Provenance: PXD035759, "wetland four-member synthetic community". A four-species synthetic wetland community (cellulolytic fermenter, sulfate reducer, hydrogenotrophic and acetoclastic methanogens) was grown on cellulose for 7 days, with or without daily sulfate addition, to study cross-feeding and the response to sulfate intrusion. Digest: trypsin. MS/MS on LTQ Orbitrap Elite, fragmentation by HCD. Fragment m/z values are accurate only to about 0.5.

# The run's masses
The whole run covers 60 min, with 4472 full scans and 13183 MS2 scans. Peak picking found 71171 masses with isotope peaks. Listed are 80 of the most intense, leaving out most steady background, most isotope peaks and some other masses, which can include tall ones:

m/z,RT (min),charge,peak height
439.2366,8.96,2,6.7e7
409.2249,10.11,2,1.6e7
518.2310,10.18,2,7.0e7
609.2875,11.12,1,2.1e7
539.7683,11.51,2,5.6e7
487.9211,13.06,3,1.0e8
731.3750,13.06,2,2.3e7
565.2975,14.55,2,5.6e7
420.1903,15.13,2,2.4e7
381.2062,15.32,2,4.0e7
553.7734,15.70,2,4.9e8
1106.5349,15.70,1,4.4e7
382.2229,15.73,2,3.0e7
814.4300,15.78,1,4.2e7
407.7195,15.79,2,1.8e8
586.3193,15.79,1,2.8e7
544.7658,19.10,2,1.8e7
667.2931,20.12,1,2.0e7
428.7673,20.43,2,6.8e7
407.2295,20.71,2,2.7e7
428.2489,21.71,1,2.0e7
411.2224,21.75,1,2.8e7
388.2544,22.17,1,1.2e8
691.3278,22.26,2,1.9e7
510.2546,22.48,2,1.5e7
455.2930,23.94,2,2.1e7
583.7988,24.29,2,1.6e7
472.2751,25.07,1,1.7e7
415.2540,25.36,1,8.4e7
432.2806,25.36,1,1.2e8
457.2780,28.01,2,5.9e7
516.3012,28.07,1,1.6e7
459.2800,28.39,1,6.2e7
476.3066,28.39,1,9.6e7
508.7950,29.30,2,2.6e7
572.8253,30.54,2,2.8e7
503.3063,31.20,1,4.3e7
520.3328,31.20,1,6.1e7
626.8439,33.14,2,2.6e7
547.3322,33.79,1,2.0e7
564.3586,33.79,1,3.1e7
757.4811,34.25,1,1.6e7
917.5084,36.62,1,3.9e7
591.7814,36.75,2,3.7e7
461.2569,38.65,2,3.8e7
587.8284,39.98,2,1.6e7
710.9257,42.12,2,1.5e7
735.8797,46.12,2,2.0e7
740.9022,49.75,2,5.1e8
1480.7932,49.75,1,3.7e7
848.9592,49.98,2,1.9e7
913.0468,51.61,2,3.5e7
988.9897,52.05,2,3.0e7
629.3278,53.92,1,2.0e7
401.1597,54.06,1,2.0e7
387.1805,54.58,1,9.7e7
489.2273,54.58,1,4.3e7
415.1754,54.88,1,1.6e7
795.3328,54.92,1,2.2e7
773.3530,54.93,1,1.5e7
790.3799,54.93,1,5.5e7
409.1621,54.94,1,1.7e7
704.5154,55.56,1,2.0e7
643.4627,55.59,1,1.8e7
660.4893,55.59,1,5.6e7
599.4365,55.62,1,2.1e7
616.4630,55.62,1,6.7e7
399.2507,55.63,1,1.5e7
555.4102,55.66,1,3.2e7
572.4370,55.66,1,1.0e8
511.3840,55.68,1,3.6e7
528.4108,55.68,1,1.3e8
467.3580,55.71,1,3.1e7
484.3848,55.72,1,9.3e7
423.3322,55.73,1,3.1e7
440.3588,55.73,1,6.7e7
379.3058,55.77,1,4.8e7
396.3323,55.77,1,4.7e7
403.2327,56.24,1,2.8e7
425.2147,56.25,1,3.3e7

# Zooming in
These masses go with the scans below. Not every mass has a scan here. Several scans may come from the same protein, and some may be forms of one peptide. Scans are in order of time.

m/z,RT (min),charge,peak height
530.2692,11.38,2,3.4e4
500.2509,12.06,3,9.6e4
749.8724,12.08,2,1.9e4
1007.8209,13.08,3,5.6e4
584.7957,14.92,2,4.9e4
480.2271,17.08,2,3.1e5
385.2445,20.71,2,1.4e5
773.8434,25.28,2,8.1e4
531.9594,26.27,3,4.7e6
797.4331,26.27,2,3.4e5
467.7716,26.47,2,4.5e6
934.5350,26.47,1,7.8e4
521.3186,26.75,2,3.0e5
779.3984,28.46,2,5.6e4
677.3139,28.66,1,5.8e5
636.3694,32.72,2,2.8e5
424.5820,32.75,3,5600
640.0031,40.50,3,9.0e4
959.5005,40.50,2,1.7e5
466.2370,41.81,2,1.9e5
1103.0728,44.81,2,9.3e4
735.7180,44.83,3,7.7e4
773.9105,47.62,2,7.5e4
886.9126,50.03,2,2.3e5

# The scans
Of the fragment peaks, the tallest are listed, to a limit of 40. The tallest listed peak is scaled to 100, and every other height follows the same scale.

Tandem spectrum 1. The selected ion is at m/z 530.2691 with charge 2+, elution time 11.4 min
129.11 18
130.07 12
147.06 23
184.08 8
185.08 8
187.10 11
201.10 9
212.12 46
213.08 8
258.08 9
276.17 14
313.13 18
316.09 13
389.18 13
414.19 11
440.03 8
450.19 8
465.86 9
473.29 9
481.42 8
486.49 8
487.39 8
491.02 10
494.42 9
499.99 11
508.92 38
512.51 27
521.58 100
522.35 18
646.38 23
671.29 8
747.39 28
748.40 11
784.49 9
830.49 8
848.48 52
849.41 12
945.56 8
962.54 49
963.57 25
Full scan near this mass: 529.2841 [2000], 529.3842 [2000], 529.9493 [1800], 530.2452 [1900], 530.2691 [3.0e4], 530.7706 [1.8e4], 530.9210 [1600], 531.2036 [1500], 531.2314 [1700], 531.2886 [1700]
Peak assignments: 147.06: y(1) | 276.17: y(2) | 389.18: y(3) | 646.38: y(5) | 848.48: y(7) | 945.56: y(8) | 473.29: y(8)(2+) | 212.12: b(2) | 414.19: b(4) | 671.29: b(6) | 784.49: b(7) | 129.11: y(1)-H2O | 258.08: y(2)-H2O | 184.08: a(2) | 521.58: prec-H2O(2+) | 849.41: y(7) 13C
Proposed peptide: NPSDEKLEK - 99%

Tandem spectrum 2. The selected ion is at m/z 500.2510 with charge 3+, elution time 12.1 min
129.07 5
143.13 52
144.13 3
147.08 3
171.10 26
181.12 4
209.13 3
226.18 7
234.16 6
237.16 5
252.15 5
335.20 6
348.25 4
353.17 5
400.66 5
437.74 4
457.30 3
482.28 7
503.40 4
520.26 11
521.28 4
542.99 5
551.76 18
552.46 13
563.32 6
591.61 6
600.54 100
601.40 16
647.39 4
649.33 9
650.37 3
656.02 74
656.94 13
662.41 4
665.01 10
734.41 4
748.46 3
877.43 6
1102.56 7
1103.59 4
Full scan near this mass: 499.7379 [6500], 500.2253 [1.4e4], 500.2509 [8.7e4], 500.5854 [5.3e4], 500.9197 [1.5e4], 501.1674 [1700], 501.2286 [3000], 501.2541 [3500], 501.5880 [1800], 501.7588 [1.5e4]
Peak assignments: 147.08: y(1) | 234.16: y(2) | 348.25: y(3) | 520.26: y(5) | 649.33: y(6) | 748.46: y(7) | 877.43: y(8) | 503.40: y(9)(2+) | 1102.56: y(10) | 551.76: y(10)(2+) | 600.54: y(11)(2+) | 665.01: y(12)(2+) | 171.10: b(2) | 129.07: y(1)-H2O | 656.02: y(12)-H2O(2+) | 734.41: b(7)-NH3 | 143.13: a(2) | 521.28: y(5) 13C | 650.37: y(6) 13C | 1103.59: y(10) 13C
Proposed peptide: AVQ(deam)PPKEVEGDNSK - 95%

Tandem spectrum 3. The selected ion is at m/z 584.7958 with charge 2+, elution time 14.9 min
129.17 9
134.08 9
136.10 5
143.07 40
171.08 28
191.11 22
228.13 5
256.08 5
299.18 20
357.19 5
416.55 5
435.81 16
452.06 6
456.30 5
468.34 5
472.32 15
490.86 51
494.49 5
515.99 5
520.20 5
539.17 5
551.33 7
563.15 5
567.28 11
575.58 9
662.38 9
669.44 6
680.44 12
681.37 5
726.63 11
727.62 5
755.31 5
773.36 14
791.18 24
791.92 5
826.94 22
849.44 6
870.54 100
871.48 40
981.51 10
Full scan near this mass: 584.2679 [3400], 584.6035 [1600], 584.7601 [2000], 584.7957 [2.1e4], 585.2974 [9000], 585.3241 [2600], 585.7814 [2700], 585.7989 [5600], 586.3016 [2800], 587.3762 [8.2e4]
Peak assignments: 134.08: y(1) | 191.11: y(2) | 773.36: y(7) | 870.54: y(8) | 435.81: y(8)(2+) | 171.08: b(2) | 299.18: b(3) | 849.44: b(8) | 755.31: y(7)-H2O | 981.51: y(9)-NH3 | 490.86: y(9)-H2O(2+) | 143.07: a(2) | 575.58: prec-H2O(2+) | 871.48: y(8) 13C
Proposed peptide: AVQPPKEVEGD - 99%

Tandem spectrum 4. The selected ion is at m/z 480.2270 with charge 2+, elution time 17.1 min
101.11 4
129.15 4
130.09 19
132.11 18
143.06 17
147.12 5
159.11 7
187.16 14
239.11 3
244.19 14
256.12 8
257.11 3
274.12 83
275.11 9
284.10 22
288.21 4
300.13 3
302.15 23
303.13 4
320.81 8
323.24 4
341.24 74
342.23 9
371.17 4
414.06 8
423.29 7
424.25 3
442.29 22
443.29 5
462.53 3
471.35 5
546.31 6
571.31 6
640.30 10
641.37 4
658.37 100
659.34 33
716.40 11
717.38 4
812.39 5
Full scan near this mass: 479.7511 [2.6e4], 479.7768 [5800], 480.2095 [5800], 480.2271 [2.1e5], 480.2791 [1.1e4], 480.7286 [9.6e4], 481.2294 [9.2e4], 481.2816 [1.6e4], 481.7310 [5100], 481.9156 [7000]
Peak assignments: 147.12: y(1) | 244.19: y(2) | 341.24: y(3) | 442.29: y(4) | 571.31: y(5) | 658.37: y(6) | 302.15: b(2) | 716.40: b(6) | 129.15: y(1)-H2O | 130.09: y(1)-NH3 | 323.24: y(3)-H2O | 640.30: y(6)-H2O | 284.10: b(2)-H2O | 371.17: b(3)-H2O | 274.12: a(2) | 471.35: prec-H2O(2+) | 159.11: imm(W) | 443.29: y(4) 13C | 659.34: y(6) 13C | 717.38: b(6) 13C
Proposed peptide: DWSETPPK - 99%

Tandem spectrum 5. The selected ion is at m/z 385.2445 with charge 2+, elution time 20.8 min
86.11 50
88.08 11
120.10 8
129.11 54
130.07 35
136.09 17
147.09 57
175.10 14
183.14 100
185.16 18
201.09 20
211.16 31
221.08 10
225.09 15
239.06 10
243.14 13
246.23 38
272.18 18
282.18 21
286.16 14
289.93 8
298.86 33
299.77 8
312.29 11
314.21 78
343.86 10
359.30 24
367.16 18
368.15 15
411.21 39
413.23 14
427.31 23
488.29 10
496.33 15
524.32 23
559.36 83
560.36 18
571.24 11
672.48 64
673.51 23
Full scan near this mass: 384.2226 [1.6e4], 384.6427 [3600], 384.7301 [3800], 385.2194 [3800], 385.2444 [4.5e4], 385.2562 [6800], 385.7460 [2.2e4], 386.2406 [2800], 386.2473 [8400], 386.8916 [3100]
Peak assignments: 147.09: y(1) | 246.23: y(2) | 359.30: y(3) | 488.29: y(4) | 559.36: y(5) | 672.48: y(6) | 211.16: b(2) | 282.18: b(3) | 411.21: b(4) | 524.32: b(5) | 129.11: y(1)-H2O | 183.14: a(2) | 496.33: a(5) | 86.11: imm(L/I) | 560.36: y(5) 13C | 673.51: y(6) 13C
Proposed peptide: PLAELVK - 99%

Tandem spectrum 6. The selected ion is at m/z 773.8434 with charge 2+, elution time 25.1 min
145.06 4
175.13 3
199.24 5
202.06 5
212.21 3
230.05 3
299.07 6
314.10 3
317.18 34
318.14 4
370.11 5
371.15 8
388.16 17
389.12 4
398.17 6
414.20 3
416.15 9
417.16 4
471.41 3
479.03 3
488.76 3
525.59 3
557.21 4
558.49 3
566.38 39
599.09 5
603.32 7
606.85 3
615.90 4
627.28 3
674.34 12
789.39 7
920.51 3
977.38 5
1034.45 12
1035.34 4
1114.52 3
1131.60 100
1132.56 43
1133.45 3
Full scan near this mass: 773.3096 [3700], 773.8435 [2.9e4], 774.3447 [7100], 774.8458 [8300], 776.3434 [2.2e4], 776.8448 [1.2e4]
Peak assignments: 175.13: y(1) | 603.32: y(5) | 674.34: y(6) | 789.39: y(7) | 920.51: y(8) | 977.38: y(9) | 1034.45: y(10) | 1131.60: y(11) | 566.38: y(11)(2+) | 615.90: y(12)(2+) | 145.06: b(2) | 202.06: b(3) | 317.18: b(4) | 416.15: b(5) | 627.28: b(8) | 1114.52: y(11)-NH3 | 299.07: b(4)-H2O | 398.17: b(5)-H2O | 388.16: a(5) | 1035.34: y(10) 13C | 1132.56: y(11) 13C
Proposed peptide: SGGDVPGGMDAGEIER - 99%

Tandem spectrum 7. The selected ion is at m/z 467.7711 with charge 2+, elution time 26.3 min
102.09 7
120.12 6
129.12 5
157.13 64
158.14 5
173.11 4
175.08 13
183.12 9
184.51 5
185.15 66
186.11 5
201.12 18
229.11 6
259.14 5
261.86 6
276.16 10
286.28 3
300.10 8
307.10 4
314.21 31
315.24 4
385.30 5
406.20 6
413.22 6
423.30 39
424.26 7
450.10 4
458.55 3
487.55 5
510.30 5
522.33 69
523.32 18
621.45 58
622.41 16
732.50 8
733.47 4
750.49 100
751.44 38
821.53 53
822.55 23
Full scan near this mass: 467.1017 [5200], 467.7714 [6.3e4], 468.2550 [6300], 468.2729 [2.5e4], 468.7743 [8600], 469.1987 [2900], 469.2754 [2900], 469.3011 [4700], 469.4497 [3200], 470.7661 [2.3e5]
Peak assignments: 175.08: y(1) | 276.16: y(2) | 423.30: y(3) | 522.33: y(4) | 261.86: y(4)(2+) | 621.45: y(5) | 750.49: y(6) | 821.53: y(7) | 185.15: b(2) | 314.21: b(3) | 413.22: b(4) | 259.14: y(2)-NH3 | 406.20: y(3)-NH3 | 157.13: a(2) | 286.28: a(3) | 385.30: a(4) | 732.50: a(7) or y(6)-H2O | 120.12: imm(F) | 424.26: y(3) 13C | 523.32: y(4) 13C | 622.41: y(5) 13C | 751.44: y(6) 13C | 822.55: y(7) 13C
Proposed peptide: LAEVVFTR - 99%

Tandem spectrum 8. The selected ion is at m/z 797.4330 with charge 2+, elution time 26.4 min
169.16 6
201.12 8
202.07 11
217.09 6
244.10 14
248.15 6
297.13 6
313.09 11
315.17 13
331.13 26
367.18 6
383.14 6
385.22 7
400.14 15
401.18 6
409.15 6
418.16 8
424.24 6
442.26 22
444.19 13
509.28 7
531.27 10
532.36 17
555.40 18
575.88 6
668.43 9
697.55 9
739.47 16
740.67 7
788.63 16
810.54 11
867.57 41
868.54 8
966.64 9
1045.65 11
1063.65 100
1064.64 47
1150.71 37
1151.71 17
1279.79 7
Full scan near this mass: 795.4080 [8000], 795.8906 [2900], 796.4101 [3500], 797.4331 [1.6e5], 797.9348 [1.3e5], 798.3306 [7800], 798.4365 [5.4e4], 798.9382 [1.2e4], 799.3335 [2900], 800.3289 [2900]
Peak assignments: 248.15: y(2) | 385.22: y(3) | 442.26: y(4) | 555.40: y(5) | 668.43: y(6) | 739.47: y(7) | 810.54: y(8) | 867.57: y(9) | 966.64: y(10) | 1063.65: y(11) | 532.36: y(11)(2+) | 1150.71: y(12) | 575.88: y(12)(2+) | 1279.79: y(13) | 697.55: y(14)(2+) | 201.12: b(2) | 315.17: b(3) | 444.19: b(4) | 531.27: b(5) | 367.18: y(3)-H2O | 424.24: y(4)-H2O | 1045.65: y(11)-H2O | 297.13: b(3)-H2O | 788.63: prec-H2O(2+) | 740.67: y(7) 13C | 868.54: y(9) 13C | 1064.64: y(11) 13C | 1151.71: y(12) 13C
Proposed peptide: ISNESPVGAALIGHTK - 99%

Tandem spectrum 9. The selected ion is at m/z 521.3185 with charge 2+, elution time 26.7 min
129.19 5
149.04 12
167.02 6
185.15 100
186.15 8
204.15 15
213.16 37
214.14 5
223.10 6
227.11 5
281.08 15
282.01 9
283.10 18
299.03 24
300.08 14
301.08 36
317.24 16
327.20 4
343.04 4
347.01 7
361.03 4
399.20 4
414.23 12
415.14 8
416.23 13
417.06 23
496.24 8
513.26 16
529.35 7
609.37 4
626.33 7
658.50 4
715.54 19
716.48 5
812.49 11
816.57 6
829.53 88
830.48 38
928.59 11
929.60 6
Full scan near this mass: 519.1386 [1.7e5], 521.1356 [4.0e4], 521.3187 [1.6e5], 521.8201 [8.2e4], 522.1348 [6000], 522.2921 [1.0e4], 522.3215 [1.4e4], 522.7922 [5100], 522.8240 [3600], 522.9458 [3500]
Peak assignments: 204.15: y(2) | 317.24: y(3) | 416.23: y(4) | 529.35: y(5) | 658.50: y(6) | 715.54: y(7) | 829.53: y(8) | 928.59: y(9) | 213.16: b(2) | 327.20: b(3) | 513.26: b(5) | 626.33: b(6) | 129.19: y(1)-H2O | 399.20: y(4)-NH3 | 812.49: y(8)-NH3 | 496.24: b(5)-NH3 | 609.37: b(6)-NH3 | 185.15: a(2) | 716.48: y(7) 13C | 830.48: y(8) 13C | 929.60: y(9) 13C
Proposed peptide: LVNGELVIGK - 99%

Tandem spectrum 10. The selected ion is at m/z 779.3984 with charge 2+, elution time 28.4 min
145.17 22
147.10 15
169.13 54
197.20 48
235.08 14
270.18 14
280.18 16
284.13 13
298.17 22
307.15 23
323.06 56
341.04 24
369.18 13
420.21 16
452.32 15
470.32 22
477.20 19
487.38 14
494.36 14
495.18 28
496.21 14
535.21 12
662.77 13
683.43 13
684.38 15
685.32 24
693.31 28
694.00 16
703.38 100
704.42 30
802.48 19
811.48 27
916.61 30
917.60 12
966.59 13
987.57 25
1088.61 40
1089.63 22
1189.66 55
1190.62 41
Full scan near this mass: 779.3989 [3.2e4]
Peak assignments: 147.10: y(1) | 420.21: y(3) | 535.21: y(4) | 703.38: y(6) | 802.48: y(7) | 916.61: y(8) | 987.57: y(9) | 494.36: y(9)(2+) | 1088.61: y(10) | 1189.66: y(11) | 270.18: b(3) | 369.18: b(4) | 470.32: b(5) | 685.32: y(6)-H2O | 684.38: y(13)-H2O(2+) | 452.32: b(5)-H2O | 145.17: a(2) | 704.42: y(6) 13C | 917.60: y(8) 13C | 1089.63: y(10) 13C | 1190.62: y(11) 13C
Proposed peptide: TAPVTTANVPADWSK - 99%

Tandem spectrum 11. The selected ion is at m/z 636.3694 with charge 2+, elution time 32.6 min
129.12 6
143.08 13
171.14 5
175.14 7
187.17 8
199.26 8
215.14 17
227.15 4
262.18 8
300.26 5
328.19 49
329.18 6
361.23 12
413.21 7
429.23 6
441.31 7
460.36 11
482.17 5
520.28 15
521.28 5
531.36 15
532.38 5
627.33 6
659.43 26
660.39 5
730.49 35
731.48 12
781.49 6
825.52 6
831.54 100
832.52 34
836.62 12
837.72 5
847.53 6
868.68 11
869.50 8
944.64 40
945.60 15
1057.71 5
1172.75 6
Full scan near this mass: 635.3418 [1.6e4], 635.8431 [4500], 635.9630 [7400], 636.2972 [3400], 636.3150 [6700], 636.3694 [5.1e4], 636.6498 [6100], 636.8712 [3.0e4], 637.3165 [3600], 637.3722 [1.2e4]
Peak assignments: 175.14: y(1) | 262.18: y(2) | 361.23: y(3) | 460.36: y(4) | 531.36: y(5) | 659.43: y(6) | 730.49: y(7) | 831.54: y(8) | 944.64: y(9) | 1057.71: y(10) | 1172.75: y(11) | 215.14: b(2) | 328.19: b(3) | 441.31: b(4) | 520.28: y(10)-H2O(2+) | 187.17: a(2) | 300.26: a(3) | 413.21: a(4) | 627.33: prec-H2O(2+) | 532.38: y(5) 13C | 660.39: y(6) 13C | 731.48: y(7) 13C | 832.52: y(8) 13C | 945.60: y(9) 13C
Proposed peptide: VDIITAQAVVSR - 99%

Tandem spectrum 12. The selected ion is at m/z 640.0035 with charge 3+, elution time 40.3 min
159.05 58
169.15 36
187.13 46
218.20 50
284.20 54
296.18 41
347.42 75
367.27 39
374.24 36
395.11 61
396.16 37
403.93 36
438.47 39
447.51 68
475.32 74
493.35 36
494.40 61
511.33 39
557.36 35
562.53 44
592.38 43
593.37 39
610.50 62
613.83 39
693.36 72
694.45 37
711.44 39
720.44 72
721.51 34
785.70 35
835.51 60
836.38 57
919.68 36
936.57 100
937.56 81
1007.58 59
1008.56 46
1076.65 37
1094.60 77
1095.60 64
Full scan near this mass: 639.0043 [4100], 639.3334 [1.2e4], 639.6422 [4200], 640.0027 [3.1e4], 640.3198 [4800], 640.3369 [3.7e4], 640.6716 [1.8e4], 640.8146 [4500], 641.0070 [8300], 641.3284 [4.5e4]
Peak assignments: 218.20: y(2) | 374.24: y(4) | 475.32: y(5) | 720.44: y(7) | 835.51: y(8) | 936.57: y(9) | 1007.58: y(10) | 1094.60: y(11) | 511.33: b(5) | 610.50: b(6) | 711.44: b(7) | 493.35: b(5)-H2O | 592.38: b(6)-H2O | 447.51: b(9)-H2O(2+) | 721.51: y(7) 13C | 1008.56: y(10) 13C | 1095.60: y(11) 13C
Proposed peptide: QSPVVVTLSATDNMTGVAK - 99%

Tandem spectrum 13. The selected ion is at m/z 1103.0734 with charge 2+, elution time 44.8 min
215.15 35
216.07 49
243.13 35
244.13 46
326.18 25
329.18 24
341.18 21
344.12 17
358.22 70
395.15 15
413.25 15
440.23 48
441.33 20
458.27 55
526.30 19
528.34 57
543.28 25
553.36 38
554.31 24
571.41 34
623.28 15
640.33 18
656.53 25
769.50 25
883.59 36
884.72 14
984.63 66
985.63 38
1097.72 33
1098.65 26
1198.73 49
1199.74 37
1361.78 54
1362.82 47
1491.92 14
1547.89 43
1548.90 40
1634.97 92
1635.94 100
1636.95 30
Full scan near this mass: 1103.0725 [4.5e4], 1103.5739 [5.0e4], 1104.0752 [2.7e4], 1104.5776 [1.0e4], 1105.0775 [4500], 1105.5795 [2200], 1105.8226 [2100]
Peak assignments: 244.13: y(2) | 358.22: y(3) | 528.34: y(5) | 656.53: y(6) | 769.50: y(7) | 883.59: y(8) | 984.63: y(9) | 1097.72: y(10) | 1198.73: y(11) | 1361.78: y(12) | 1547.89: y(14) | 1634.97: y(15) | 243.13: b(2) | 344.12: b(3) | 458.27: b(4) | 571.41: b(5) | 341.18: y(3)-NH3 | 326.18: b(3)-H2O | 440.23: b(4)-H2O | 553.36: b(5)-H2O | 640.33: b(6)-H2O | 215.15: a(2) | 543.28: a(5) | 884.72: y(8) 13C | 985.63: y(9) 13C | 1098.65: y(10) 13C | 1199.74: y(11) 13C | 1362.82: y(12) 13C | 1548.90: y(14) 13C | 1635.94: y(15) 13C
Proposed peptide: EITNISGEYTITNLQGINPK - 99%

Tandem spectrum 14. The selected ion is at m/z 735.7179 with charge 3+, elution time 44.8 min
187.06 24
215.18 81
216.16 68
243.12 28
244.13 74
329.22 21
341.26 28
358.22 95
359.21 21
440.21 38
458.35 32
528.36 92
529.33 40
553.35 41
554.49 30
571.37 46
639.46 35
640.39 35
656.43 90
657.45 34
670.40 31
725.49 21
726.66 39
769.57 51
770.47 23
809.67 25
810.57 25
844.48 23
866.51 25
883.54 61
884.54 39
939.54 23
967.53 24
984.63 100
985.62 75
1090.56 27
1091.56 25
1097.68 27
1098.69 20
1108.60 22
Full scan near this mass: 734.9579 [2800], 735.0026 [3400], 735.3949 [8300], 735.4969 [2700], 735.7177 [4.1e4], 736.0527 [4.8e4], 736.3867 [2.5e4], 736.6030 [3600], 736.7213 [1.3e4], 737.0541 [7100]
The same neutral mass as scan 13, at another charge and at about the same time. Shared peaks include scan 13's y(2), y(3), y(5), y(6), y(7), y(8), y(9) and y(10).
Peak assignments: 244.13: y(2) | 358.22: y(3) | 528.36: y(5) | 656.43: y(6) | 769.57: y(7) | 883.54: y(8) | 984.63: y(9) | 1097.68: y(10) | 243.12: b(2) | 458.35: b(4) | 571.37: b(5) | 844.48: b(8) | 1108.60: b(10) | 341.26: y(3)-NH3 | 866.51: y(8)-NH3 | 967.53: y(9)-NH3 | 440.21: b(4)-H2O | 553.35: b(5)-H2O | 1090.56: b(10)-H2O | 215.18: a(2) | 359.21: y(3) 13C | 529.33: y(5) 13C | 657.45: y(6) 13C | 770.47: y(7) 13C | 884.54: y(8) 13C | 985.62: y(9) 13C | 1098.69: y(10) 13C
Proposed peptide: EITNISGEYTITNLQGINPK - 99%

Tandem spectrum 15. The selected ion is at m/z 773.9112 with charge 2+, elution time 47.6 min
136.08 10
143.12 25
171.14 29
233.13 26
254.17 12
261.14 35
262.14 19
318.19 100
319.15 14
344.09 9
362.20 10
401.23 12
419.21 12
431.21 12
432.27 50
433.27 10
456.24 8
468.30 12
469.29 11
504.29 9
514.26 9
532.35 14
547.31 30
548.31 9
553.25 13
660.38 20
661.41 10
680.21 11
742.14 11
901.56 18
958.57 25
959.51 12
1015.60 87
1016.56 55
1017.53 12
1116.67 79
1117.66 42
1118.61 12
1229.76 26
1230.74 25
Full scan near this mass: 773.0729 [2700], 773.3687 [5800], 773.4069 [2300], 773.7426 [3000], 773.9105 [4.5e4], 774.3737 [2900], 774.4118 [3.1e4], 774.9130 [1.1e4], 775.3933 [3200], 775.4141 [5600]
Peak assignments: 262.14: y(2) | 432.27: y(4) | 547.31: y(5) | 660.38: y(6) | 901.56: y(9) | 958.57: y(10) | 1015.60: y(11) | 1116.67: y(12) | 1229.76: y(13) | 171.14: b(2) | 318.19: b(3) | 431.21: b(4) | 532.35: b(5) | 514.26: b(5)-H2O | 143.12: a(2) | 504.29: a(5) | 433.27: y(4) 13C | 548.31: y(5) 13C | 661.41: y(6) 13C | 959.51: y(10) 13C | 1016.56: y(11) 13C | 1117.66: y(12) 13C | 1230.74: y(13) 13C
Proposed peptide: GIM(ox)LTGGGALLDGLDK - 99%

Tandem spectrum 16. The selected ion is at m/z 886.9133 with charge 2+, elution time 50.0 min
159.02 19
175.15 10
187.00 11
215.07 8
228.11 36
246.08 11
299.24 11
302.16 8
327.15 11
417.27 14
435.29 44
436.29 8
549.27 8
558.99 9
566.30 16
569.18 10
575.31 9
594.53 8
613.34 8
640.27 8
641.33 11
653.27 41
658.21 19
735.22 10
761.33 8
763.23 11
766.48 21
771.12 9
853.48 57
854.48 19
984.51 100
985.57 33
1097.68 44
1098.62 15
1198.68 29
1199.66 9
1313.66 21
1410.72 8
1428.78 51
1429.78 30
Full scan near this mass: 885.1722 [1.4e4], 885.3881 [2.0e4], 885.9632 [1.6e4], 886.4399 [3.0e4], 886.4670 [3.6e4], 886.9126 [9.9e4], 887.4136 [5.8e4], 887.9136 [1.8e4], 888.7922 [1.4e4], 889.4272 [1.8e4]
Peak assignments: 175.15: y(1) | 435.29: y(3) | 566.30: y(4) | 653.27: y(5) | 766.48: y(6) | 853.48: y(7) | 984.51: y(8) | 1097.68: y(9) | 1198.68: y(10) | 1313.66: y(11) | 1428.78: y(12) | 159.02: b(2) | 246.08: b(3) | 575.31: b(6) | 417.27: y(3)-H2O | 1410.72: y(12)-H2O | 228.11: b(3)-H2O | 327.15: b(4)-H2O | 658.21: b(7)-H2O | 761.33: a(8) | 549.27: y(4)-NH3 or y(9)(2+) | 436.29: y(3) 13C | 854.48: y(7) 13C | 985.57: y(8) 13C | 1098.62: y(9) 13C | 1199.66: y(10) 13C | 1429.78: y(12) 13C
Proposed peptide: SASVDDTIMSLSMPYR - 99%

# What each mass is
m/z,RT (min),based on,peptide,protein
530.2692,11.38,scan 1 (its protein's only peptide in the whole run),NPSDEKLEK,ABC transporter related (B8I4F7) (rests on one peptide)
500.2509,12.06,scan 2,AVQ(deam)PPKEVEGDNSK,4Fe-4S ferredoxin iron-sulfur binding domain protein (B8I1M0)
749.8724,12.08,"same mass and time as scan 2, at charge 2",AVQ(deam)PPKEVEGDNSK,4Fe-4S ferredoxin iron-sulfur binding domain protein (B8I1M0)
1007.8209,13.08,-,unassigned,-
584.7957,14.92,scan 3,AVQPPKEVEGD,4Fe-4S ferredoxin iron-sulfur binding domain protein (B8I1M0)
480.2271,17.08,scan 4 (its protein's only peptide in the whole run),DWSETPPK,Mannosyl-glycoprotein endo-beta-N-acetylglucosamidase (B8I2C1) (rests on one peptide)
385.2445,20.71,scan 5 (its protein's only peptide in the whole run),PLAELVK,RNA binding S1 domain protein (B8I5S2) (rests on one peptide)
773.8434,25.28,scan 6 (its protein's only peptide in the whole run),SGGDVPGGMDAGEIER,OstA family protein (A0A0H3A8B5) (rests on one peptide)
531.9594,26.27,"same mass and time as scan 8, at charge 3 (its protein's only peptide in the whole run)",ISNESPVGAALIGHTK,greA (rests on one peptide)
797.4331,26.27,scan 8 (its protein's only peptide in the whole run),ISNESPVGAALIGHTK,greA (rests on one peptide)
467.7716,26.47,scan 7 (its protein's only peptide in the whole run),LAEVVFTR,secE (rests on one peptide)
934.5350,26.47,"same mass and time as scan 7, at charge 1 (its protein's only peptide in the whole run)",LAEVVFTR,secE (rests on one peptide)
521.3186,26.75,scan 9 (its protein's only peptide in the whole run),LVNGELVIGK,Uncharacterized protein (Q72C50) (rests on one peptide)
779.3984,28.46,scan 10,TAPVTTANVPADWSK,Fibronectin type III domain protein (B8I7A5)
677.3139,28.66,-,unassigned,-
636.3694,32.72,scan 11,VDIITAQAVVSR,"Fibronectin, type III (B8I583)"
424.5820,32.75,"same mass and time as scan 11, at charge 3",VDIITAQAVVSR,"Fibronectin, type III (B8I583)"
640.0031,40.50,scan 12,QSPVVVTLSATDNMTGVAK,Fibronectin type III domain protein (B8I7A5)
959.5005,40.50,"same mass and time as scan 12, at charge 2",QSPVVVTLSATDNMTGVAK,Fibronectin type III domain protein (B8I7A5)
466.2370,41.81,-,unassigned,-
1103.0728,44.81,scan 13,EITNISGEYTITNLQGINPK,"Fibronectin, type III (B8I583)"
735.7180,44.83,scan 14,EITNISGEYTITNLQGINPK,"Fibronectin, type III (B8I583)"
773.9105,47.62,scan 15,GIM(ox)LTGGGALLDGLDK,mreB
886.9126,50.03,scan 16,SASVDDTIMSLSMPYR,"Fibronectin, type III (B8I583)"

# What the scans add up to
- Scans 2 and 3: 2 peptides of 4Fe-4S ferredoxin iron-sulfur binding domain protein (Ccel_3366, B8I1M0). These scans cover residues 108-121 of its 124 residues.
- Scans 10 and 12: 2 peptides of Fibronectin type III domain protein (Ccel_0648, B8I7A5). These scans cover residues 1296-1314 and 1446-1460 of its 1795 residues.
- Scans 11, 13, 14 and 16: 3 peptides of Fibronectin, type III (Ccel_0276, B8I583). These scans cover residues 377-396, 407-422 and 1304-1315 of its 1630 residues.